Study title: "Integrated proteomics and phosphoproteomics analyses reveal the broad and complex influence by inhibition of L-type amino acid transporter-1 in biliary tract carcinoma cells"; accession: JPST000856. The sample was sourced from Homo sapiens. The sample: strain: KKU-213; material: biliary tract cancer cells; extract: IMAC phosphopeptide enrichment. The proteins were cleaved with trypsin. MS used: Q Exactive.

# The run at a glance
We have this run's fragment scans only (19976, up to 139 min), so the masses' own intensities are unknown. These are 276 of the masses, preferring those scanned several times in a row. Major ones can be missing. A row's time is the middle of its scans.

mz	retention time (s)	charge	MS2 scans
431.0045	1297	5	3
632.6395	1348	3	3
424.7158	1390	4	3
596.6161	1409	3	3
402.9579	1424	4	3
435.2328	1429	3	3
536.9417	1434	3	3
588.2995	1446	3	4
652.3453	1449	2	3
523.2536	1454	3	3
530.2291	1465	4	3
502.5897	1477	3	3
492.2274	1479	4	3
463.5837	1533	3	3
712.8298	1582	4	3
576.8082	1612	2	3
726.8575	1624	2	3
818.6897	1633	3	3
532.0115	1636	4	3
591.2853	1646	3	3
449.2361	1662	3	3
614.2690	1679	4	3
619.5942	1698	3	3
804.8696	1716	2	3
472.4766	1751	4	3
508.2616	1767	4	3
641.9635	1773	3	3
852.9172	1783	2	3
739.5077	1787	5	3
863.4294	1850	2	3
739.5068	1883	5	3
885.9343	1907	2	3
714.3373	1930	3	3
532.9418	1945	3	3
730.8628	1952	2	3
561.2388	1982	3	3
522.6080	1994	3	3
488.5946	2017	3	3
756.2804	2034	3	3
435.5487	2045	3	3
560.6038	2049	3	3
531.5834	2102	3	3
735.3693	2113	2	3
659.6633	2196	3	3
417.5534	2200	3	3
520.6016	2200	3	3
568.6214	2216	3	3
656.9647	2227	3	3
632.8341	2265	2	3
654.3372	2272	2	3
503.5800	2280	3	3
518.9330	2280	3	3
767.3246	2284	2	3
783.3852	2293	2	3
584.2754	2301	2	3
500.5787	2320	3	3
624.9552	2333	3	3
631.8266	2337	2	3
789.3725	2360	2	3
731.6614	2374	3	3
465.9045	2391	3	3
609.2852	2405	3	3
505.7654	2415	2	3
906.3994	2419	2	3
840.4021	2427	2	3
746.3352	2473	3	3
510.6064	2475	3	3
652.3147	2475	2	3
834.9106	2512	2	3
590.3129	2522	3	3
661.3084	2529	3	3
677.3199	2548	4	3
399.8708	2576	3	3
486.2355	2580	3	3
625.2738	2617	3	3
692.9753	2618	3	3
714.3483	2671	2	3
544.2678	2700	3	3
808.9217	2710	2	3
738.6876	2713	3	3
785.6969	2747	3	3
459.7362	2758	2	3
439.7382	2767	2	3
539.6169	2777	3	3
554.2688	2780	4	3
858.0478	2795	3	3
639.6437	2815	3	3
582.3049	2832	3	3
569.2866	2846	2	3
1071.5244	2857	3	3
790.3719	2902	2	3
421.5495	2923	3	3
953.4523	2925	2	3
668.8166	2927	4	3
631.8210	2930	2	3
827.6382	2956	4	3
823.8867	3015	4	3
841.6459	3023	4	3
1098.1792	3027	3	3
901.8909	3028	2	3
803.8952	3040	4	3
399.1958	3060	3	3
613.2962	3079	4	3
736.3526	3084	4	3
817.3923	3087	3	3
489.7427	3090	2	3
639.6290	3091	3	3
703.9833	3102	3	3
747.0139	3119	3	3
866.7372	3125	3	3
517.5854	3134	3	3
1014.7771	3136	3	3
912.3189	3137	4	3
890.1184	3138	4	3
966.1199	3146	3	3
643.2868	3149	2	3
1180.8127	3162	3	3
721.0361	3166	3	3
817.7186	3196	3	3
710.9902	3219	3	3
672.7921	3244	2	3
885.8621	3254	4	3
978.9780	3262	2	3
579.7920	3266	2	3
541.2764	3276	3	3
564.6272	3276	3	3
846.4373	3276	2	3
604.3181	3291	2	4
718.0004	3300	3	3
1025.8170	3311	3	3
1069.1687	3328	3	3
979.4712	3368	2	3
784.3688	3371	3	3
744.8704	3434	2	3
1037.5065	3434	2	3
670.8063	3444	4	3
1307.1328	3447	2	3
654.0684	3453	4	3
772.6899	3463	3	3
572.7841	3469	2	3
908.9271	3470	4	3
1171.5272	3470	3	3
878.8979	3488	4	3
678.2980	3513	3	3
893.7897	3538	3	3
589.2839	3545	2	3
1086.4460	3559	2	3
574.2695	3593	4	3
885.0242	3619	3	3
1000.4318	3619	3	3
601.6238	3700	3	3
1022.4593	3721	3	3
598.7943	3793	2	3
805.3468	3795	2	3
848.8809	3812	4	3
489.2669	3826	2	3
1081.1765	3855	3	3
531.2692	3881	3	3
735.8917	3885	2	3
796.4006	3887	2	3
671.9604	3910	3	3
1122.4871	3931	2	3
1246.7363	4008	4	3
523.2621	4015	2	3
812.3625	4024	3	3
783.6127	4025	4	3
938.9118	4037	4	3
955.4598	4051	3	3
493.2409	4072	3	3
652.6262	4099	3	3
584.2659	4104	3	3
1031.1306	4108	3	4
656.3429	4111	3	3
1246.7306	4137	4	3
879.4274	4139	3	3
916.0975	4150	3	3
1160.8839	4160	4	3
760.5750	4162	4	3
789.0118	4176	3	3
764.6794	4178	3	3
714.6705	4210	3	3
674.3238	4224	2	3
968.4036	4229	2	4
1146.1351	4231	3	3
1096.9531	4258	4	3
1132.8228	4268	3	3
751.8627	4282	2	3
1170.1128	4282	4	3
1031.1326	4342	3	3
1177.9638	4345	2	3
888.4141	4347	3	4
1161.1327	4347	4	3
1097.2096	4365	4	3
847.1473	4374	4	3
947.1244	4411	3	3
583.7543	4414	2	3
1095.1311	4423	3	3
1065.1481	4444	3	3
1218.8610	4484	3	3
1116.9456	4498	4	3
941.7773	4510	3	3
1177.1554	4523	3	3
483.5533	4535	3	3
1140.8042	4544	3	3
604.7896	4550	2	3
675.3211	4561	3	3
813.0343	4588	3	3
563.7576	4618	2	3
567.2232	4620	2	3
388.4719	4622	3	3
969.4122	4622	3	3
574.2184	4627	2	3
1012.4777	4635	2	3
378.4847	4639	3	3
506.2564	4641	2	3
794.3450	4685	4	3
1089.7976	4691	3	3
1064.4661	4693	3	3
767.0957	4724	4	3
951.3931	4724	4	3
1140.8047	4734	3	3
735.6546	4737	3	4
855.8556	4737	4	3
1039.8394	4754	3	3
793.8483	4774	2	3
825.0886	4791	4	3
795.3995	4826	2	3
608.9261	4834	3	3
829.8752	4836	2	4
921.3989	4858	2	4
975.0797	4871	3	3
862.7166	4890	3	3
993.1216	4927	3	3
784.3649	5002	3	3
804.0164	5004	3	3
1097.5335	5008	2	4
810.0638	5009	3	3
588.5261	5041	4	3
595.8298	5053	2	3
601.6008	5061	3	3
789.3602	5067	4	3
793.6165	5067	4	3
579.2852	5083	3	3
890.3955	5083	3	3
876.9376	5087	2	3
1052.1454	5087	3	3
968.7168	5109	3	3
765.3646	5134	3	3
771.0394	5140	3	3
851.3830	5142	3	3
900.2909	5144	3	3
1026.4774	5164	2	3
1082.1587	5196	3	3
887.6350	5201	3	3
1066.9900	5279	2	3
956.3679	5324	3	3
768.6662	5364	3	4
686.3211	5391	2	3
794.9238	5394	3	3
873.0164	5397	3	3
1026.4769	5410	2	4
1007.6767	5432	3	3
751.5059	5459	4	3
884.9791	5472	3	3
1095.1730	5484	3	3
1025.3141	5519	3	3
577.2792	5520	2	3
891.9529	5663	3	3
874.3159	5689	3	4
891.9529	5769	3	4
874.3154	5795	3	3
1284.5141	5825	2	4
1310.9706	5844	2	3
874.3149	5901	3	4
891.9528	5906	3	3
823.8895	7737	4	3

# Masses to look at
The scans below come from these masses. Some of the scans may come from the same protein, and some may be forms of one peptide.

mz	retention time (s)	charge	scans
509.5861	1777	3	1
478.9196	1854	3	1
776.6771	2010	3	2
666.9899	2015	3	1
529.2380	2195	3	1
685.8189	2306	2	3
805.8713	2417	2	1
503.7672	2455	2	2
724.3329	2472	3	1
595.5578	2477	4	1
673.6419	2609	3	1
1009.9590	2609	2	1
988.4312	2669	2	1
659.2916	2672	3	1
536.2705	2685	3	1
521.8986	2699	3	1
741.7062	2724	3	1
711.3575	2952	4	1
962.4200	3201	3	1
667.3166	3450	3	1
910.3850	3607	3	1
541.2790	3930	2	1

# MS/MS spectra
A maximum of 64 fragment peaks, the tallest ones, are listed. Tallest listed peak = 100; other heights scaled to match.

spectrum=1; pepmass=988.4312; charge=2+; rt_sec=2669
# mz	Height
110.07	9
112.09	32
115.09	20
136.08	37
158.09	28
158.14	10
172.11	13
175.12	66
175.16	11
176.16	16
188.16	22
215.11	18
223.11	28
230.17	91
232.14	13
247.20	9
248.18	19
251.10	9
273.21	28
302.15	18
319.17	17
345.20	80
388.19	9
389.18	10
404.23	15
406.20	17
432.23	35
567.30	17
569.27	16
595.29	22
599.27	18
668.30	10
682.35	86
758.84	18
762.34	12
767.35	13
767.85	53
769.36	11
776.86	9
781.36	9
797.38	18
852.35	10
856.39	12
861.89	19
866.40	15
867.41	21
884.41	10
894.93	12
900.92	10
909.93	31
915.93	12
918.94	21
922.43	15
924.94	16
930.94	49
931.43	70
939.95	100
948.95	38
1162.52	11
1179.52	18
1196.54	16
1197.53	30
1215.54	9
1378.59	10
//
Suggested sequence: [+229.1629]-DSYSSSRS[+79.9663]DLYSSGR
ID confidence: high, 90%
Source protein: RNA-binding motif protein, X chromosome (RBMX, P38159)
Identified fragments: 230.17 = intact tag; 682.35 = y6+; 345.20 = b1+; 175.12 = y1+; 136.08 = Imm-Y; 432.23 = b2+; 112.09 = Imm-R-NH3; 158.09 = y1-NH3+; 595.29 = b3+; 797.38 = y7+; 215.11 = y2-NH3+; 302.15 = y3-NH3+; 319.17 = y3+; 406.20 = y4+; 567.30 = a3+; 569.27 = y5+; 1196.54 = b9-H3PO4+; 404.23 = a2+; 866.40 = y8-H3PO4+; 767.35 = y14-H3PO4++; 232.14 = y2+; 856.39 = b6+; 769.36 = b5+; 389.18 = y4-NH3+; 388.19 = y4-H2O+

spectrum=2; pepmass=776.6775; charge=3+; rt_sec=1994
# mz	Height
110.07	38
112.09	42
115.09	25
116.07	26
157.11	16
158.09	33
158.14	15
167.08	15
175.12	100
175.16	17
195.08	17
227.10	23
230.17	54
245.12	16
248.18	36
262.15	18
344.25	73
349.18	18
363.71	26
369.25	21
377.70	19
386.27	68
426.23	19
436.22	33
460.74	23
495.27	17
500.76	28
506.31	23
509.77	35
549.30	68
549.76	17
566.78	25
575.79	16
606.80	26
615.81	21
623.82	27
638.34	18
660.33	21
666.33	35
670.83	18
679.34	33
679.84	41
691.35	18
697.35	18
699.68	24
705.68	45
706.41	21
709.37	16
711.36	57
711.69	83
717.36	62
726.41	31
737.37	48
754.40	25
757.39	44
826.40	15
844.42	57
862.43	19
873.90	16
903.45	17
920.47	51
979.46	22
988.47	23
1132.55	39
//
Suggested sequence: [+229.1629]-RHC[+57.0215]APS[+79.9663]PDRS[+79.9663]PELSSSR
ID confidence: moderate, 75%
Next best: [+229.1629]-RHC[+57.0215]APS[+79.9663]PDRSPELS[+79.9663]SSR - very low, 20%
Source protein: RNA-binding protein 15 (RBM15, Q96T37)
Identified fragments for the leading candidate: 175.12 = y1+; 386.27 = b1+; 549.30 = y5+; 844.42 = y8-H3PO4+; 230.17 = intact tag; 920.47 = b6-H3PO4+; 737.37 = b4-NH3+; 757.39 = y7-H2O+; 112.09 = Imm-R-NH3; 1132.55 = b8-H3PO4+; 110.07 = Imm-H; 666.33 = b3-NH3+; 158.09 = y1-NH3+; 436.22 = y4+; 726.41 = a4+; 500.76 = y9-H3PO4++; 606.80 = y11-H3PO4++; 754.40 = b4+; 566.78 = b8-H3PO4++; 227.10 = internal-PE; 460.74 = b6-H3PO4++; 506.31 = b2-NH3+; 660.33 = y6-H2O+; 377.70 = b4++; 426.23 = b5++; 349.18 = y3+; 262.15 = y2+; 157.11 = y1-H2O+; 245.12 = y2-NH3+

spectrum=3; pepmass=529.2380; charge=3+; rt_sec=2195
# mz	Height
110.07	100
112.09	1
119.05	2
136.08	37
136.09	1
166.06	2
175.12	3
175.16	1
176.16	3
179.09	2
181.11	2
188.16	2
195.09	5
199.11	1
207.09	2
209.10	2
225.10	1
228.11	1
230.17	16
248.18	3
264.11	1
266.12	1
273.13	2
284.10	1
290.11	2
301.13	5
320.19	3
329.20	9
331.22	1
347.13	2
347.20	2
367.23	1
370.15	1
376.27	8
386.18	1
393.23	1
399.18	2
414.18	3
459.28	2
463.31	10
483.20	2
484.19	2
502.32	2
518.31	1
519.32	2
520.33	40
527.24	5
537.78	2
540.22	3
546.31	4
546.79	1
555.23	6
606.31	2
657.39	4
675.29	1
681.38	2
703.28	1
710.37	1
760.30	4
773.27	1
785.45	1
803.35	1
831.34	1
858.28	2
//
Suggested sequence: [+42.0106]-AYHS[+79.9663]GYGAHGSK[+229.1629]
ID confidence: very high, 99%
Source protein: Protein YIF1A (YIF1A, O95070)
Identified fragments: 110.07 = Imm-H; 520.33 = y3+; 136.08 = Imm-Y; 230.17 = intact tag; 463.31 = y2+; 329.20 = y4++; 376.27 = y1+; 301.13 = internal-YH; 195.09 = internal-HG; 760.30 = b7-H3PO4+; 657.39 = y4+; 320.19 = y4-H2O++; 414.18 = b3+; 540.22 = b5-H3PO4+; 502.32 = y3-H2O+; 273.13 = internal-YH-CO; 537.78 = y9-H3PO4++; 209.10 = internal-AH; 483.20 = b4-H3PO4+; 858.28 = b7+; 181.11 = internal-AH-CO; 606.31 = y10-H3PO4++; 831.34 = b8-H3PO4+; 785.45 = y6+; 386.18 = a3+; 266.12 = internal-GAH; 393.23 = y6++; 703.28 = b6-H3PO4+

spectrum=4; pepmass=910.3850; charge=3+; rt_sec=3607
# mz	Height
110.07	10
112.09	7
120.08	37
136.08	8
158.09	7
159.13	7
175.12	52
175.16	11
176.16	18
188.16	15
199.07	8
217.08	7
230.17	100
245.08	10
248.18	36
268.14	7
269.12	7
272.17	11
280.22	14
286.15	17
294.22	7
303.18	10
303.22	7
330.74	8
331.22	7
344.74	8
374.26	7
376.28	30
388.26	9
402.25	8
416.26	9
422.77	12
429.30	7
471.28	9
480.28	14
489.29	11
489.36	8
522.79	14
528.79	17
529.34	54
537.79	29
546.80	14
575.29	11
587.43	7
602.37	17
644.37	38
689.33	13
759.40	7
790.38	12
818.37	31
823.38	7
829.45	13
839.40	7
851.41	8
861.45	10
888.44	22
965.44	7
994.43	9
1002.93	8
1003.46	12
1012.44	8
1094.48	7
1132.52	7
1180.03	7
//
Suggested sequence: [+229.1629]-K[+229.1629]TSS[+79.9663]DDES[+79.9663]EEDEDDLLQR
ID confidence: high, 90%
Next best: [+229.1629]-K[+229.1629]TS[+79.9663]SDDES[+79.9663]EEDEDDLLQR - very low, 10%
Source protein: U3 small nucleolar RNA-associated protein 18 homolog (UTP18, Q9Y5J1)
Identified fragments for the leading candidate: 230.17 = intact tag; 529.34 = y4+; 175.12 = y1+; 644.37 = y5+; 537.79 = b6-H3PO4++; 888.44 = y7+; 286.15 = y2-NH3+; 480.28 = b5-H3PO4++; 422.77 = b4-H3PO4++; 303.18 = y2+; 388.26 = b3++; 416.26 = y3+; 344.74 = b2++; 1132.52 = y9+; 112.09 = Imm-R-NH3; 294.22 = b1++; 587.43 = b1+; 158.09 = y1-NH3+; 759.40 = y6+

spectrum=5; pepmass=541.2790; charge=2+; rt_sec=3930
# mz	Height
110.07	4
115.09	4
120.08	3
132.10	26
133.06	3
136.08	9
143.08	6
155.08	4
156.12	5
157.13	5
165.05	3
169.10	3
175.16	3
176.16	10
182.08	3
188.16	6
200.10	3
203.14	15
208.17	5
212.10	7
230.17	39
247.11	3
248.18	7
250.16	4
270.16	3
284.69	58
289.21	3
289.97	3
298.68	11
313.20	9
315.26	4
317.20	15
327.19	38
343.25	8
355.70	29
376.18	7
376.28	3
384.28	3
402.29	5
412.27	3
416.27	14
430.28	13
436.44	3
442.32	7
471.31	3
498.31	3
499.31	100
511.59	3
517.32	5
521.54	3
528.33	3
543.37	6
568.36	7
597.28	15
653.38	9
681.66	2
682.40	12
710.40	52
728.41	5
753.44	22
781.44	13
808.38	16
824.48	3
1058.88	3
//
Suggested sequence: [+229.1629]-SLS[+79.9663]PGGAAL
ID confidence: very high, 99%
Source protein: RNA-binding protein 15 (RBM15, Q96T37)
Identified fragments: 499.31 = b3-H3PO4+; 710.40 = b6-H3PO4+; 230.17 = intact tag; 132.10 = y1+; 808.38 = b6+; 317.20 = b1+; 203.14 = y2+; 597.28 = b3+; 430.28 = b2+; 781.44 = b7-H3PO4+; 653.38 = b5-H3PO4+; 212.10 = internal-PGG; 143.08 = internal-AA; 402.29 = a2+; 115.09 = internal-AA-CO; 155.08 = internal-PG; 289.21 = a1+; 200.10 = internal-GAA; 412.27 = b2-H2O+

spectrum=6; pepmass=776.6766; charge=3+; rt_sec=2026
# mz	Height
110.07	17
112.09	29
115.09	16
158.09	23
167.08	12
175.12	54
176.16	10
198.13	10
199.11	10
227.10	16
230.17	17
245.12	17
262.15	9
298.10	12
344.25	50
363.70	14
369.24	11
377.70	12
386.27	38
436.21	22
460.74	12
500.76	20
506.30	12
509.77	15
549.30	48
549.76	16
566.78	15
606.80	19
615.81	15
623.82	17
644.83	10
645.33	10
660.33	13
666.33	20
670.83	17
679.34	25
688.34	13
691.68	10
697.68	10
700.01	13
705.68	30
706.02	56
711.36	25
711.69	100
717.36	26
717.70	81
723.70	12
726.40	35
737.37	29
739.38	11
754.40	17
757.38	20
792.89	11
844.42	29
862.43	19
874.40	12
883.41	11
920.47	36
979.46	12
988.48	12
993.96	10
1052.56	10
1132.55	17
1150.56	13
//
Suggested sequence: [+229.1629]-RHC[+57.0215]APS[+79.9663]PDRS[+79.9663]PELSSSR
ID confidence: moderate, 70%
Next best: [+229.1629]-RHC[+57.0215]APS[+79.9663]PDRSPELSS[+79.9663]SR - very low, 15%; [+229.1629]-RHC[+57.0215]APS[+79.9663]PDRSPELS[+79.9663]SSR - very low, 10%
Source protein: RNA-binding protein 15 (RBM15, Q96T37)
Identified fragments for the leading candidate: 175.12 = y1+; 549.30 = y5+; 386.27 = b1+; 920.47 = b6-H3PO4+; 726.40 = a4+; 737.37 = b4-NH3+; 844.42 = y8-H3PO4+; 112.09 = Imm-R-NH3; 158.09 = y1-NH3+; 436.21 = y4+; 500.76 = y9-H3PO4++; 666.33 = b3-NH3+; 757.38 = y7-H2O+; 606.80 = y11-H3PO4++; 230.17 = intact tag; 1132.55 = b8-H3PO4+; 754.40 = b4+; 245.12 = y2-NH3+; 110.07 = Imm-H; 566.78 = b8-H3PO4++; 660.33 = y6-H2O+; 506.30 = b2-NH3+; 377.70 = b4++; 460.74 = b6-H3PO4++; 645.33 = b9-H3PO4++ isotope; 644.83 = b9-H3PO4++; 262.15 = y2+

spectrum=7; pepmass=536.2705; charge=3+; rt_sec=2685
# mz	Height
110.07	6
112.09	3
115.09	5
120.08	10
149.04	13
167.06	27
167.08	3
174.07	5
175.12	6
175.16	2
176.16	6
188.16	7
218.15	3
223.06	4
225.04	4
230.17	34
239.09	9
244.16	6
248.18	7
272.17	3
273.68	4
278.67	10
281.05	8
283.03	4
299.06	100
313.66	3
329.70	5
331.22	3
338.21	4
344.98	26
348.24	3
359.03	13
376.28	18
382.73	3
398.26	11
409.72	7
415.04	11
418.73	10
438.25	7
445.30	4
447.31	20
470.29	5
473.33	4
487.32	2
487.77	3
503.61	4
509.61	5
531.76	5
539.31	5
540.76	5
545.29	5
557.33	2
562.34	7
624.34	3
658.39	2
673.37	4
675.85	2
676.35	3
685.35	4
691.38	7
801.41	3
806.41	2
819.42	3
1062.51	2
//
Suggested sequence: [+229.1629]-TRS[+79.9663]FDEDAK[+229.1629]
ID confidence: high, 90%
Source protein: Chromatin-remodeling ATPase INO80 (INO80, Q9ULG1)
Identified fragments: 230.17 = intact tag; 447.31 = y2+; 376.28 = y1+; 120.08 = Imm-F; 278.67 = b3-H3PO4++; 409.72 = b5-H3PO4++; 562.34 = y3+; 691.38 = y4+; 244.16 = b2++; 531.76 = b7-H3PO4++; 470.29 = b2-NH3+; 673.37 = y4-H2O+; 503.61 = precursor-H3PO4+++; 331.22 = b1+; 112.09 = Imm-R-NH3; 1062.51 = b7-H3PO4+; 806.41 = y5+; 487.32 = b2+

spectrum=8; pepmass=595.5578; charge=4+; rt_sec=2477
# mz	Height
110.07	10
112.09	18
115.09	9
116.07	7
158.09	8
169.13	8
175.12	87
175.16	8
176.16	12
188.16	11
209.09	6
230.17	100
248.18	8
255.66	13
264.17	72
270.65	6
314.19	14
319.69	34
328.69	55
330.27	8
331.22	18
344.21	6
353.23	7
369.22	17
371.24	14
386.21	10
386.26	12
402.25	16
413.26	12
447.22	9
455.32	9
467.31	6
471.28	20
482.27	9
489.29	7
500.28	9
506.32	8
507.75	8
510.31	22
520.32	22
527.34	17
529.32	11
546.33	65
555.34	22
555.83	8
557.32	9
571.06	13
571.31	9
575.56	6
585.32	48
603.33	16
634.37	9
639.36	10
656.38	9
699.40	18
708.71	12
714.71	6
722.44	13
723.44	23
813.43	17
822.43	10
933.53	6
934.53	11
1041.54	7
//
Suggested sequence: [+229.1629]-RTAS[+79.9663]NPK[+229.1629]VENEDEPVR
ID confidence: moderate, 70%
Next best: [+229.1629]-RT[+79.9663]ASNPK[+229.1629]VENEDEPVR - very low, 15%
Source protein: Isoform 2 of Phosphatidylinositol 4-kinase beta (PI4KB, Q9UBF8-2)
Identified fragments for the leading candidate: 230.17 = intact tag; 175.12 = y1+; 112.09 = Imm-R-NH3; 371.24 = y3+; 314.19 = b4-H3PO4++; 571.06 = precursor-H3PO4++++; 500.28 = y4+; 482.27 = y4-H2O+; 571.31 = precursor-H3PO4++++ isotope; 158.09 = y1-NH3+; 353.23 = y3-H2O+

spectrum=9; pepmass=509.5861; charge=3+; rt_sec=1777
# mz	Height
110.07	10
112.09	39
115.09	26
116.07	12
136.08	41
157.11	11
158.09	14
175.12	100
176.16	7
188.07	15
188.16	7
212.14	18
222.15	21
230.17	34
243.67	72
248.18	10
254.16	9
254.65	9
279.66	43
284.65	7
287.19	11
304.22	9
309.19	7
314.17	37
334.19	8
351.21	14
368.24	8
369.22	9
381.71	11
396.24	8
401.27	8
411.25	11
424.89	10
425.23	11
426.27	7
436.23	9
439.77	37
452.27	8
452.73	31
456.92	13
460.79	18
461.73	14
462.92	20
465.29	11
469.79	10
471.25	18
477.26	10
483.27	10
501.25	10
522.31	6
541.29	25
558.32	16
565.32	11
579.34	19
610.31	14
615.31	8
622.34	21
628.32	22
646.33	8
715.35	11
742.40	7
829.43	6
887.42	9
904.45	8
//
Suggested sequence: [+229.1629]-GRDS[+79.9663]YGGPPRR
ID confidence: high, 95%
Source protein: RNA-binding motif protein, X chromosome (RBMX, P38159) (or a close relative)
Identified fragments: 175.12 = y1+; 279.66 = b3++; 136.08 = Imm-Y; 112.09 = Imm-R-NH3; 314.17 = b4-H3PO4++; 230.17 = intact tag; 452.73 = b7-H3PO4++; 541.29 = b3-NH3+; 222.15 = b2++; 622.34 = y6-NH3+; 558.32 = b3+; 351.21 = internal-PPR; 158.09 = y1-NH3+; 411.25 = y3-NH3+; 157.11 = y1-H2O+; 287.19 = b1+; 565.32 = y5-NH3+; 501.25 = b8-H3PO4++; 436.23 = y8-H3PO4++; 254.65 = y4-NH3++; 904.45 = b7-H3PO4+; 426.27 = b2-NH3+

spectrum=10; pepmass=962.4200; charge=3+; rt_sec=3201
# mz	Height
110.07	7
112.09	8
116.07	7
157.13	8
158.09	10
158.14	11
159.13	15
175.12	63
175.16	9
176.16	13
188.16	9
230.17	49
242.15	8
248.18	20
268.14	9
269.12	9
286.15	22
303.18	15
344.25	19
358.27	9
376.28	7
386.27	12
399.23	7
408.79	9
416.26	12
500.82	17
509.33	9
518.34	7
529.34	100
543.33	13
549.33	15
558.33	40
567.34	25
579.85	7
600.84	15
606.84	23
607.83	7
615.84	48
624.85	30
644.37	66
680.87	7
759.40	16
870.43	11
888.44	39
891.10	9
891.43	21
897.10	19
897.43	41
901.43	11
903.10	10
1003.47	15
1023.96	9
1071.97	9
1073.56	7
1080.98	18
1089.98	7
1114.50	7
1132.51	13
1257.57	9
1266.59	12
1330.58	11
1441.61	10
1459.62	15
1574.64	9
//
Compared with scan 4, this peptide measures about 156.11 Da heavier. Recurring here: that scan's y1+, y2+, y3+, y4+, y5+, y6+, y7+ and y9+.
Suggested sequence: [+229.1629]-RK[+229.1629]TSS[+79.9663]DDES[+79.9663]EEDEDDLLQR
ID confidence: moderate, 75%
Next best: [+229.1629]-RK[+229.1629]TS[+79.9663]SDDES[+79.9663]EEDEDDLLQR - very low, 15%; [+229.1629]-RK[+229.1629]T[+79.9663]SSDDES[+79.9663]EEDEDDLLQR - very low, 10%
Source protein: U3 small nucleolar RNA-associated protein 18 homolog (UTP18, Q9Y5J1)
Identified fragments for the leading candidate: 529.34 = y4+; 644.37 = y5+; 175.12 = y1+; 230.17 = intact tag; 615.84 = b7-H3PO4++; 558.33 = b6-H3PO4++; 888.44 = y7+; 286.15 = y2-NH3+; 500.82 = b5-H3PO4++; 759.40 = y6+; 1459.62 = y12-H3PO4+; 1003.47 = y8+; 303.18 = y2+; 1132.51 = y9+; 386.27 = b1+; 416.26 = y3+; 1330.58 = y11-H3PO4+; 870.43 = y7-H2O+; 158.09 = y1-NH3+; 1574.64 = y13-H3PO4+; 112.09 = Imm-R-NH3; 242.15 = internal-LQ; 1114.50 = y9-H2O+; 399.23 = y3-NH3+

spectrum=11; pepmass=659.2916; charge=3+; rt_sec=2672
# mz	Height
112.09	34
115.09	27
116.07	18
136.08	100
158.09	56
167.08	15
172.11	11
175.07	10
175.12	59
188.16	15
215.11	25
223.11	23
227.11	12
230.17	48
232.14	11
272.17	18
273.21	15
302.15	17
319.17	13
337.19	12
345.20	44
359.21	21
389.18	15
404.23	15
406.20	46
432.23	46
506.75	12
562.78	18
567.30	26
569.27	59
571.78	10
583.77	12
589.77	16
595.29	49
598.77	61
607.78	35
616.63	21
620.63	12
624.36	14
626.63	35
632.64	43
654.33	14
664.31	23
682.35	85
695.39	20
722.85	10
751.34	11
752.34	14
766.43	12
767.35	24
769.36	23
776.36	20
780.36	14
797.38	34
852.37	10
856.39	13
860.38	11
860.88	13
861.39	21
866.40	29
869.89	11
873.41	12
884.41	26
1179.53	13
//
Same neutral mass as scan 1, in a different charge state and at about the same time. Recurring here: scan 1's b6+, y1+, y2+, y3+, y4+, y5+, y6+ and y7+.
Suggested sequence: [+229.1629]-DSYSSSRS[+79.9663]DLYSSGR
ID confidence: high, 85%
Next best: [+229.1629]-DSYSSS[+79.9663]RSDLYSSGR - very low, 10%
Source protein: RNA-binding motif protein, X chromosome (RBMX, P38159)
Identified fragments for the leading candidate: 136.08 = Imm-Y; 682.35 = y6+; 598.77 = b9-H3PO4++; 569.27 = y5+; 175.12 = y1+; 158.09 = y1-NH3+; 595.29 = b3+; 230.17 = intact tag; 406.20 = y4+; 432.23 = b2+; 345.20 = b1+; 626.63 = precursor-H3PO4+++; 112.09 = Imm-R-NH3; 797.38 = y7+; 866.40 = y8-H3PO4+; 567.30 = a3+; 215.11 = y2-NH3+; 767.35 = y14-H3PO4++; 769.36 = b5+; 664.31 = b4-H2O+; 302.15 = y3-NH3+; 404.23 = a2+; 389.18 = y4-NH3+; 780.36 = y7-NH3+; 856.39 = b6+; 319.17 = y3+; 506.75 = b7++; 751.34 = b5-H2O+; 232.14 = y2+; 175.07 = internal-SS

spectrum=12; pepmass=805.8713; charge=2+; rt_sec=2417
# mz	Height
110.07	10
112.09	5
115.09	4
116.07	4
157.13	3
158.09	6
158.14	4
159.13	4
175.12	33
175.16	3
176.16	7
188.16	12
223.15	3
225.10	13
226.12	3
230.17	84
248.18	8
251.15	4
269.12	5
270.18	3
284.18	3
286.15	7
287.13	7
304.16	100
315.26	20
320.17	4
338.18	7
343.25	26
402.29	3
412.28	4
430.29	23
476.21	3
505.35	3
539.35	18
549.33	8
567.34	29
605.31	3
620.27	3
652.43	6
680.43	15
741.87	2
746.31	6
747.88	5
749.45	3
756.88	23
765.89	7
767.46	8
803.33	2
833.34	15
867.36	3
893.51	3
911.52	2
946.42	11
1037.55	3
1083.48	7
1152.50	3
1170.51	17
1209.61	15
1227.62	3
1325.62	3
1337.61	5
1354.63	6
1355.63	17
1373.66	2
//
Suggested sequence: [+229.1629]-ISHLSGS[+79.9663]GSGDER
ID confidence: moderate, 75%
Next best: [+229.1629]-ISHLSGSGS[+79.9663]GDER - very low, 20%
Source protein: RNA-binding protein 15 (RBM15, Q96T37)
Identified fragments for the leading candidate: 304.16 = y2+; 230.17 = intact tag; 175.12 = y1+; 567.34 = b3+; 343.25 = b1+; 756.88 = precursor-H3PO4++; 430.29 = b2+; 315.26 = a1+; 539.35 = a3+; 1170.51 = y12-H3PO4+; 833.34 = y9-H3PO4+; 680.43 = b4+; 1209.61 = b11-H3PO4+; 225.10 = internal-SH; 946.42 = y10-H3PO4+; 110.07 = Imm-H; 549.33 = b3-H2O+; 767.46 = b5+; 338.18 = internal-SHL; 1083.48 = y11-H3PO4+; 286.15 = y2-H2O+; 287.13 = y2-NH3+; 158.09 = y1-NH3+; 652.43 = a4+; 746.31 = y8-H3PO4+; 112.09 = Imm-R-NH3; 412.28 = b2-H2O+; 251.15 = internal-HL; 320.17 = internal-SHL-H2O; 402.29 = a2+; 1037.55 = b9-H3PO4+; 605.31 = b11-H3PO4++; 749.45 = b5-H2O+; 476.21 = y4+; 620.27 = y6+; 893.51 = b7-H3PO4+; 223.15 = internal-HL-CO

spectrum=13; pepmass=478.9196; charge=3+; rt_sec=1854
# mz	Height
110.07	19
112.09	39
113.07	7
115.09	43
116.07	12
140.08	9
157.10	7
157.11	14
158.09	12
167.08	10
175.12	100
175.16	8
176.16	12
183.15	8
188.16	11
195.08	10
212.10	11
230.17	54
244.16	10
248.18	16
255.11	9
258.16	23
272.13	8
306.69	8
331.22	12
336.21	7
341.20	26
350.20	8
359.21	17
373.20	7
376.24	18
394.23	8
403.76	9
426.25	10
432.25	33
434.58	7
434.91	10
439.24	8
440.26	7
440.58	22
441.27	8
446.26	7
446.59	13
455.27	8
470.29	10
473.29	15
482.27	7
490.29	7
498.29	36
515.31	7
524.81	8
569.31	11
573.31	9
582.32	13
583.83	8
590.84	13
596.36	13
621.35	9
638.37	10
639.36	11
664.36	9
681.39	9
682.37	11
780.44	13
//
Suggested sequence: [+229.1629]-ERPS[+79.9663]PIRDR
ID confidence: very high, 99%
Source protein: RNA-binding protein 15 (RBM15, Q96T37)
Identified fragments: 175.12 = y1+; 230.17 = intact tag; 112.09 = Imm-R-NH3; 498.29 = b2-NH3+; 341.20 = b4-H3PO4++; 258.16 = b2++; 359.21 = b1+; 157.11 = y1-H2O+; 331.22 = a1+; 158.09 = y1-NH3+; 639.36 = y5-NH3+; 638.37 = y5-H2O+; 681.39 = b4-H3PO4+; 306.69 = b3++; 272.13 = y2-H2O+; 482.27 = internal-PIRD; 446.26 = precursor-H3PO4+++; 515.31 = b2+

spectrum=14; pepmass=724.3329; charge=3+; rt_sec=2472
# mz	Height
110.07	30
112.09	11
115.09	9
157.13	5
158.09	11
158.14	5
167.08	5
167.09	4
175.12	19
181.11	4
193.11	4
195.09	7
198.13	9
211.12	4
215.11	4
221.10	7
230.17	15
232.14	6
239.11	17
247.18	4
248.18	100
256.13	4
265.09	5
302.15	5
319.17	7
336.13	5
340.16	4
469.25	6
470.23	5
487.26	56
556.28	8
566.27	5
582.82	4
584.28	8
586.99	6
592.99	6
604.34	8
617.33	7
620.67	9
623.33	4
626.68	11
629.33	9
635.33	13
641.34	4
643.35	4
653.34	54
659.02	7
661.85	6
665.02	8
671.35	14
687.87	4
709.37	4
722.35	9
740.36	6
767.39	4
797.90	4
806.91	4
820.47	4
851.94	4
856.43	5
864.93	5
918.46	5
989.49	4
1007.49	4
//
Suggested sequence: no reliable match

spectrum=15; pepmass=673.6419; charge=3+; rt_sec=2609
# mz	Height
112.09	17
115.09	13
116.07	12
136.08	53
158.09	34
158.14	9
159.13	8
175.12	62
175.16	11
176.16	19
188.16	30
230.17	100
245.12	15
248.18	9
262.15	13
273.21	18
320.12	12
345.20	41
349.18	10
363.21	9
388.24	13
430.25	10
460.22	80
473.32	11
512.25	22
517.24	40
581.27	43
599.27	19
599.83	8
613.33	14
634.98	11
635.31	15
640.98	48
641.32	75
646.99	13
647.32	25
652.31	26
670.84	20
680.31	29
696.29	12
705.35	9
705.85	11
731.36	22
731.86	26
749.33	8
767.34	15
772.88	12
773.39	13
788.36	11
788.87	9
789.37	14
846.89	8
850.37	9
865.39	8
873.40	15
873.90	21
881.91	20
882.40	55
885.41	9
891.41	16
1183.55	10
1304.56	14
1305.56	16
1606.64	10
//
Suggested sequence: [+229.1629]-DDGYSTK[+229.1629]DS[+79.9663]YSSR
ID confidence: very high, 99%
Source protein: RNA-binding motif protein, X chromosome (RBMX, P38159) (or a close relative)
Identified fragments: 230.17 = intact tag; 460.22 = b2+; 641.32 = precursor-H3PO4+++ isotope; 175.12 = y1+; 136.08 = Imm-Y; 640.98 = precursor-H3PO4+++; 581.27 = y5-H3PO4+; 345.20 = b1+; 517.24 = b3+; 158.09 = y1-NH3+; 680.31 = b4+; 652.31 = a4+; 731.86 = y11-H3PO4++ isotope; 512.25 = y4+; 731.36 = y11-H3PO4++; 670.84 = b8++; 112.09 = Imm-R-NH3; 245.12 = y2-NH3+; 767.34 = b5+; 789.37 = y12-H3PO4++ isotope; 613.33 = b7++; 262.15 = y2+; 696.29 = y6-H3PO4+; 705.85 = b9-H3PO4++ isotope; 349.18 = y3+; 850.37 = b6-H2O+; 705.35 = b9-H3PO4++; 788.87 = y12-H3PO4++; 749.33 = b5-H2O+

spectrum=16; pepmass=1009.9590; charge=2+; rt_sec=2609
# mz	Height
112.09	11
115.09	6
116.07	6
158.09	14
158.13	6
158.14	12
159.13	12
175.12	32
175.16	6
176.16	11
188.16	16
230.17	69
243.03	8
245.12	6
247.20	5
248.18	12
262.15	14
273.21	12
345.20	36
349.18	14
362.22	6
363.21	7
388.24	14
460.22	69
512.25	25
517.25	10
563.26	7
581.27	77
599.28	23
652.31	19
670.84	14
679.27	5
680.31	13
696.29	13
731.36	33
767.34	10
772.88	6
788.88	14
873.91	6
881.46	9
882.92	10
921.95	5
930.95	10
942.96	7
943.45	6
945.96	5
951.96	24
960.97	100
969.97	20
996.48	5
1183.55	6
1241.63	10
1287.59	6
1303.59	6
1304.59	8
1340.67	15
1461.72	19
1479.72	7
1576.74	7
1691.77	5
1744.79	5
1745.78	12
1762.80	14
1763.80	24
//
The same neutral mass as scan 15, at another charge and at about the same time. Shared peaks include scan 15's b3+, b4+, b5+, b8++, y1+, y2+, y3+ and y4+.
Suggested sequence: [+229.1629]-DDGYSTK[+229.1629]DS[+79.9663]YSSR
ID confidence: very high, 98%
Source protein: RNA-binding motif protein, X chromosome (RBMX, P38159) (or a close relative)
Identified fragments: 960.97 = precursor-H3PO4++; 581.27 = y5-H3PO4+; 460.22 = b2+; 230.17 = intact tag; 345.20 = b1+; 731.36 = y11-H3PO4++; 175.12 = y1+; 512.25 = y4+; 1461.72 = y11-H3PO4+; 652.31 = a4+; 1340.67 = b8+; 262.15 = y2+; 788.88 = y12-H3PO4++; 670.84 = b8++; 158.09 = y1-NH3+; 349.18 = y3+; 696.29 = y6-H3PO4+; 680.31 = b4+; 112.09 = Imm-R-NH3; 517.25 = b3+; 767.34 = b5+; 1241.63 = y9-H3PO4+; 1576.74 = y12-H3PO4+; 873.91 = b12-H3PO4++; 245.12 = y2-NH3+

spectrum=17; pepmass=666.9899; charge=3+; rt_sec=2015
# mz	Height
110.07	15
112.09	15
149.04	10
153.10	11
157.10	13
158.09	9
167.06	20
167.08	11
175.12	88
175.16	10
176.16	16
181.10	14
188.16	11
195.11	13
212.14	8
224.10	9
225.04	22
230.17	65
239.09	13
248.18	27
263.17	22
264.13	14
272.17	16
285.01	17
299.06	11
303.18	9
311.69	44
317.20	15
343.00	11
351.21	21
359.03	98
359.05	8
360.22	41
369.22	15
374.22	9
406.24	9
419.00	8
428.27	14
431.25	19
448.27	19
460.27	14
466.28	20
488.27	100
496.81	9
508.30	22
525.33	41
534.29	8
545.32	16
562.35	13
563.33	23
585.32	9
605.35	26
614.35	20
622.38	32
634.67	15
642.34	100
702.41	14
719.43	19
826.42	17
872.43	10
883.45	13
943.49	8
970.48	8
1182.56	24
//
Suggested sequence: [+229.1629]-SGGGPGPSGSET[+79.9663]PPPPRR
ID confidence: very high, 98%
Source protein: Inositol-trisphosphate 3-kinase B (ITPKB, P27987)
Identified fragments: 642.34 = b6+; 488.27 = b4+; 175.12 = y1+; 230.17 = intact tag; 311.69 = y5++; 360.22 = y6++; 525.33 = y4+; 622.38 = y5+; 605.35 = y5-NH3+; 1182.56 = b12-H3PO4+; 263.17 = y4++; 508.30 = y4-NH3+; 351.21 = internal-PPR; 614.35 = a6+; 431.25 = b3+; 448.27 = internal-PPPR; 719.43 = y6+; 826.42 = b8+; 545.32 = internal-PPPPR; 317.20 = b1+; 112.09 = Imm-R-NH3; 702.41 = y6-NH3+; 460.27 = a4+; 428.27 = y3+; 195.11 = internal-PP; 883.45 = b9+; 374.22 = b2+; 585.32 = b5+; 158.09 = y1-NH3+; 303.18 = y5-NH3++; 970.48 = b10+

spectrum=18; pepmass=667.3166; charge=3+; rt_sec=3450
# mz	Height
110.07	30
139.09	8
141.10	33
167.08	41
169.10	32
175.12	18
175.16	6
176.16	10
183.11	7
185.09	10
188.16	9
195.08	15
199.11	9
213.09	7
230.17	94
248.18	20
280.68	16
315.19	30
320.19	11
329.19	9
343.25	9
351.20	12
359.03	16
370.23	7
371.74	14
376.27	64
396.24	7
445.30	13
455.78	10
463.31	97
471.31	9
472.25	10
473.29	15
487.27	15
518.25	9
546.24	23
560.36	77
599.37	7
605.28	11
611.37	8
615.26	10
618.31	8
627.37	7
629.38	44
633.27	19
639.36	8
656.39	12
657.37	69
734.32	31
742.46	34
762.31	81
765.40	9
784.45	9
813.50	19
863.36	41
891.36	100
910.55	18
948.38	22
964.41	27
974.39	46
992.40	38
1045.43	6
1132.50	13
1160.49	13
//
Suggested sequence: [+229.1629]-GALQGS[+79.9663]AWQVSSEDVR at M+1
ID confidence: very low, 20%
Next best: [+229.1629]-GALQGSAWQVS[+79.9663]SEDVR at M+1 - very low, 10%
Source protein: Ribosomal biogenesis protein LAS1L (LAS1L, Q9Y4W2), if the peptide is right
Identified fragments for the leading candidate: 230.17 = intact tag; 175.12 = y1+; 656.39 = b5+; 605.28 = y5+; 518.25 = y4+; 471.31 = b3+; 639.36 = b5-NH3+; 599.37 = b4+

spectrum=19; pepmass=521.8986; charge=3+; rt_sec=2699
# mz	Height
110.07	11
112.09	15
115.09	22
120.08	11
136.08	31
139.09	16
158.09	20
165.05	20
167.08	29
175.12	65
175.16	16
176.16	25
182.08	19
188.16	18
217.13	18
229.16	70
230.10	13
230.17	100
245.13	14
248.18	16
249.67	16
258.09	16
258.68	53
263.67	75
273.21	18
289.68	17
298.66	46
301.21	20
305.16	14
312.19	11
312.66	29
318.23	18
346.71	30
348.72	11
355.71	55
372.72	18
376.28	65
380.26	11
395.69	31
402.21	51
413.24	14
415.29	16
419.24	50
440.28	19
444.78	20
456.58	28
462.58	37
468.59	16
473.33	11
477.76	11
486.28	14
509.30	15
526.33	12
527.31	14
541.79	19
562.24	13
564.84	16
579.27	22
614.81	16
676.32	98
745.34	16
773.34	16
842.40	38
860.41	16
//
Suggested sequence: [+229.1629]-ARS[+79.9663]PS[+79.9663]PC[+57.0215]PFR
ID confidence: very high, 99%
Source protein: Inositol-trisphosphate 3-kinase B (ITPKB, P27987)
Identified fragments: 230.17 = intact tag; 676.32 = y5+; 263.67 = b3-H3PO4++; 229.16 = b2++; 175.12 = y1+; 402.21 = y3-NH3+; 419.24 = y3+; 842.40 = y7-H3PO4+; 395.69 = b5-H3PO4++; 312.66 = b3++; 579.27 = y4+; 158.09 = y1-NH3+; 301.21 = b1+; 440.28 = b2-NH3+; 217.13 = internal-PF-CO; 273.21 = a1+; 258.09 = internal-PC[+57.0215]; 745.34 = y6-H3PO4+; 112.09 = Imm-R-NH3; 245.13 = internal-PF; 305.16 = y2-NH3+; 562.24 = y4-NH3+; 230.10 = internal-PC[+57.0215]-CO; 526.33 = b3-H3PO4+; 120.08 = Imm-F; 312.19 = b4-H3PO4++

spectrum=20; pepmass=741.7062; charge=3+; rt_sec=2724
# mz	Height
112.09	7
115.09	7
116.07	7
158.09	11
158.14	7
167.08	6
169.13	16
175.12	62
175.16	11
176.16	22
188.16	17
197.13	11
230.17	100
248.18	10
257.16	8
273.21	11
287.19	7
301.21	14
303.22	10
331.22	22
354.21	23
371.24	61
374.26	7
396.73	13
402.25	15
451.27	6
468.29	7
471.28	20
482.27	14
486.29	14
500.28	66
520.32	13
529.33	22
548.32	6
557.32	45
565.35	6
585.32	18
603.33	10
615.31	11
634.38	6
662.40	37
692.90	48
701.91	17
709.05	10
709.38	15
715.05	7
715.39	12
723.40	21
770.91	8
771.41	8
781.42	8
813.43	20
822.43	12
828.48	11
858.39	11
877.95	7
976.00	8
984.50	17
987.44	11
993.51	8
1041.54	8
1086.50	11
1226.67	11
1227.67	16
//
Suggested sequence: [+229.1629]-TAS[+79.9663]NPK[+229.1629]VENEDEPVR
ID confidence: very high, 99%
Source protein: Isoform 2 of Phosphatidylinositol 4-kinase beta (PI4KB, Q9UBF8-2)
Identified fragments: 230.17 = intact tag; 500.28 = y4+; 175.12 = y1+; 371.24 = y3+; 354.21 = y3-NH3+; 331.22 = b1+; 471.28 = b3-H3PO4+; 813.43 = b11-H3PO4++; 585.32 = b4-H3PO4+; 169.13 = internal-PV-CO; 709.38 = precursor-H3PO4+++ isotope; 402.25 = b2+; 482.27 = y4-H2O+; 520.32 = b6-H3PO4++; 1086.50 = y9+; 197.13 = internal-PV; 987.44 = y8+; 158.09 = y1-NH3+; 858.39 = y7+; 615.31 = y5+; 303.22 = a1+; 709.05 = precursor-H3PO4+++; 257.16 = y2-NH3+; 771.41 = y11++ isotope; 770.91 = y11++; 112.09 = Imm-R-NH3; 877.95 = b12-H3PO4++; 374.26 = a2+; 634.38 = b8-H3PO4++

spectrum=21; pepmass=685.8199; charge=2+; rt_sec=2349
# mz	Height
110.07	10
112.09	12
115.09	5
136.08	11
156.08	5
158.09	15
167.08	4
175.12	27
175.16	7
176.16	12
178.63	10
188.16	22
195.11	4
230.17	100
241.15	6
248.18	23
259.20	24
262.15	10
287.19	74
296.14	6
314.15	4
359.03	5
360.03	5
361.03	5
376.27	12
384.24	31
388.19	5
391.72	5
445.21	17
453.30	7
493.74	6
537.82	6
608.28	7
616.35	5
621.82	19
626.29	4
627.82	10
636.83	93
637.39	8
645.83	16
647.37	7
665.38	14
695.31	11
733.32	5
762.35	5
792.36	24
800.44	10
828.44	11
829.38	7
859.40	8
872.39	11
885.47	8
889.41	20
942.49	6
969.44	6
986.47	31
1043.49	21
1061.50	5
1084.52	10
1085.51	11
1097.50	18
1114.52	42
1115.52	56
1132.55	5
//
Suggested sequence: [+229.1629]-GPPPSYGGS[+79.9663]SR
ID confidence: moderate, 75%
Next best: [+229.1629]-GPPPSYGGSS[+79.9663]R - very low, 20%
Source protein: RNA-binding motif protein, X chromosome (RBMX, P38159) (or a close relative)
Identified fragments for the leading candidate: 230.17 = intact tag; 636.83 = precursor-H3PO4++; 287.19 = b1+; 384.24 = b2+; 986.47 = y10-H3PO4+; 175.12 = y1+; 792.36 = y8-H3PO4+; 259.20 = a1+; 889.41 = y9-H3PO4+; 445.21 = y5-H3PO4+; 158.09 = y1-NH3+; 665.38 = b5+; 112.09 = Imm-R-NH3; 136.08 = Imm-Y; 695.31 = y7-H3PO4+; 828.44 = b6+; 262.15 = y2+; 800.44 = a6+; 637.39 = a5+; 885.47 = b7+; 453.30 = a3+; 608.28 = y6-H3PO4+; 647.37 = b5-H2O+; 493.74 = y10-H3PO4++; 942.49 = b8+; 388.19 = y4-H3PO4+; 195.11 = internal-PP

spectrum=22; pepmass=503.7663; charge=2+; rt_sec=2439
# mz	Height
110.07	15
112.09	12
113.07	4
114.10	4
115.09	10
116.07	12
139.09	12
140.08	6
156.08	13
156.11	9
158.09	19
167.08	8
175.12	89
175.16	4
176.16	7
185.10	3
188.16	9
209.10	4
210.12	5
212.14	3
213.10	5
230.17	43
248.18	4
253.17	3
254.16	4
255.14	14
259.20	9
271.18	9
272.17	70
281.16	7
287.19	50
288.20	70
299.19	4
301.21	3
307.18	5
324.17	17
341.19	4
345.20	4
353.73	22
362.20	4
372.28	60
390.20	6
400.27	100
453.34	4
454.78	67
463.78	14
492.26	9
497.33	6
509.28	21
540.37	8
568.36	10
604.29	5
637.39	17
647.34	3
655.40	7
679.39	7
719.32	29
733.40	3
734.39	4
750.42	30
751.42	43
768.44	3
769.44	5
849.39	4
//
Suggested sequence: [+229.1629]-GIPAS[+79.9663]PR
ID confidence: very high, 99%
Source protein: Inositol-trisphosphate 3-kinase B (ITPKB, P27987)
Identified fragments: 400.27 = b2+; 175.12 = y1+; 272.17 = y2+; 454.78 = precursor-H3PO4++; 372.28 = a2+; 287.19 = b1+; 230.17 = intact tag; 509.28 = y5-H3PO4+; 158.09 = y1-NH3+; 637.39 = b5-H3PO4+; 255.14 = y2-NH3+; 112.09 = Imm-R-NH3; 568.36 = b4+; 259.20 = a1+; 540.37 = a4+; 497.33 = b3+; 254.16 = y2-H2O+; 341.19 = y3-H3PO4+

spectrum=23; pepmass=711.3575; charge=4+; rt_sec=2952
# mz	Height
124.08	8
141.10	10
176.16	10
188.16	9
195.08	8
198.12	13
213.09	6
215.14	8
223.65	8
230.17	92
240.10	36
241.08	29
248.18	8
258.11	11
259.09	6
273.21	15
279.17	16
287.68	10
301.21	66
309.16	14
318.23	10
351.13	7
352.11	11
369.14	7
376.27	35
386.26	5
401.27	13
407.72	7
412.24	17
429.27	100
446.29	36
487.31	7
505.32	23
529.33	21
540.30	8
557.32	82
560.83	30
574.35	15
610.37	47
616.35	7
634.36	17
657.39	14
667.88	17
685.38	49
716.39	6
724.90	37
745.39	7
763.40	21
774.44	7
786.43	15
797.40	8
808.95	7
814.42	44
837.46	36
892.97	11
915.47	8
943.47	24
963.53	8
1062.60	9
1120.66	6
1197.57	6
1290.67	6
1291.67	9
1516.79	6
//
Suggested sequence: [+229.1629]-AQQQEEQGS[+79.9663]VNDVK[+229.1629]EEEK[+229.1629]
ID confidence: very high, 99%
Source protein: Ribosomal biogenesis protein LAS1L (LAS1L, Q9Y4W2)
Identified fragments: 429.27 = b2+; 230.17 = intact tag; 557.32 = b3+; 301.21 = b1+; 685.38 = b4+; 610.37 = y6++; 814.42 = b5+; 724.90 = y8++; 240.10 = internal-QE-H2O; 837.46 = y11-H3PO4++; 376.27 = y1+; 560.83 = y5++; 241.08 = internal-EE-H2O; 943.47 = b6+; 505.32 = y2+; 763.40 = y4+; 529.33 = a3+; 634.36 = y3+; 412.24 = b2-NH3+; 667.88 = y7++; 273.21 = a1+; 786.43 = a5+; 657.39 = a4+; 401.27 = a2+; 258.11 = internal-QE; 540.30 = b3-NH3+; 915.47 = a6+; 797.40 = b5-NH3+; 808.95 = y10-H3PO4++; 774.44 = y9++; 487.31 = y2-H2O+; 745.39 = y4-H2O+; 616.35 = y3-H2O+; 716.39 = y8-NH3++; 1120.66 = y5+; 1197.57 = b9-H3PO4+; 259.09 = internal-EE

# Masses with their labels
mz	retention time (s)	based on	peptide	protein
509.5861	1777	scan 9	[+229.1629]-GRDS[+79.9663]YGGPPRR	RBMX (or a close relative)
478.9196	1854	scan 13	[+229.1629]-ERPS[+79.9663]PIRDR	RBM15
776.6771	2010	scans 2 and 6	[+229.1629]-RHC[+57.0215]APS[+79.9663]PDRS[+79.9663]PELSSSR (site uncertain)	RBM15
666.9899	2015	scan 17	[+229.1629]-SGGGPGPSGSET[+79.9663]PPPPRR	ITPKB
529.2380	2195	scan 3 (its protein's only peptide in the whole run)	[+42.0106]-AYHS[+79.9663]GYGAHGSK[+229.1629]	YIF1A (rests on one peptide)
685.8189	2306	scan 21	[+229.1629]-GPPPSYGGS[+79.9663]SR (site uncertain)	RBMX (or a close relative)
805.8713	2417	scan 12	[+229.1629]-ISHLSGS[+79.9663]GSGDER (site uncertain)	RBM15
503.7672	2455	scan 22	[+229.1629]-GIPAS[+79.9663]PR	ITPKB
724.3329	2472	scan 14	unknown	-
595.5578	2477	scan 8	[+229.1629]-RTAS[+79.9663]NPK[+229.1629]VENEDEPVR (site uncertain)	PI4KB
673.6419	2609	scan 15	[+229.1629]-DDGYSTK[+229.1629]DS[+79.9663]YSSR	RBMX (or a close relative)
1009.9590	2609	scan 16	[+229.1629]-DDGYSTK[+229.1629]DS[+79.9663]YSSR	RBMX (or a close relative)
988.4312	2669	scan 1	[+229.1629]-DSYSSSRS[+79.9663]DLYSSGR	RBMX
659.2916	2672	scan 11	[+229.1629]-DSYSSSRS[+79.9663]DLYSSGR (site uncertain)	RBMX
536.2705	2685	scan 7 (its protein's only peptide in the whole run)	[+229.1629]-TRS[+79.9663]FDEDAK[+229.1629]	INO80 (rests on one peptide)
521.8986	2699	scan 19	[+229.1629]-ARS[+79.9663]PS[+79.9663]PC[+57.0215]PFR	ITPKB
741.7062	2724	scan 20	[+229.1629]-TAS[+79.9663]NPK[+229.1629]VENEDEPVR	PI4KB
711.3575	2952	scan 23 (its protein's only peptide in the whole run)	[+229.1629]-AQQQEEQGS[+79.9663]VNDVK[+229.1629]EEEK[+229.1629]	LAS1L (rests on one peptide)
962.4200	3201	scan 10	[+229.1629]-RK[+229.1629]TSS[+79.9663]DDES[+79.9663]EEDEDDLLQR (site uncertain)	UTP18
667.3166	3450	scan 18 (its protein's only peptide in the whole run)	[+229.1629]-GALQGS[+79.9663]AWQVSSEDVR at M+1 (only a guess)	LAS1L, if the peptide is right (rests on one peptide)
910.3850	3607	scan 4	[+229.1629]-K[+229.1629]TSS[+79.9663]DDES[+79.9663]EEDEDDLLQR (site uncertain)	UTP18
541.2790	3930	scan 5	[+229.1629]-SLS[+79.9663]PGGAAL	RBM15

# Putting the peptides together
- Scans 1, 9, 11, 15, 16 and 21: 4 peptides of RNA-binding motif protein, X chromosome (RBMX, P38159). These scans cover residues 186-196, 211-223, 299-309 and 325-339 of its 391 residues. 3 of the peptides could also come from a close relative.
- Scans 2, 5, 6, 12 and 13: 4 peptides of RNA-binding protein 15 (RBM15, Q96T37). These scans cover residues 204-216, 292-300, 665-681 and 697-705 of its 977 residues.
- Scans 4 and 10: 2 peptides of U3 small nucleolar RNA-associated protein 18 homolog (UTP18, Q9Y5J1). These scans cover residues 202-220 of its 556 residues.
- Scans 8 and 20: 2 peptides of Isoform 2 of Phosphatidylinositol 4-kinase beta (PI4KB, Q9UBF8-2). These scans cover residues 291-306 of its 801 residues.
- Scans 17, 19 and 22: 3 peptides of Inositol-trisphosphate 3-kinase B (ITPKB, P27987). These scans cover residues 22-39, 172-181 and 260-266 of its 946 residues.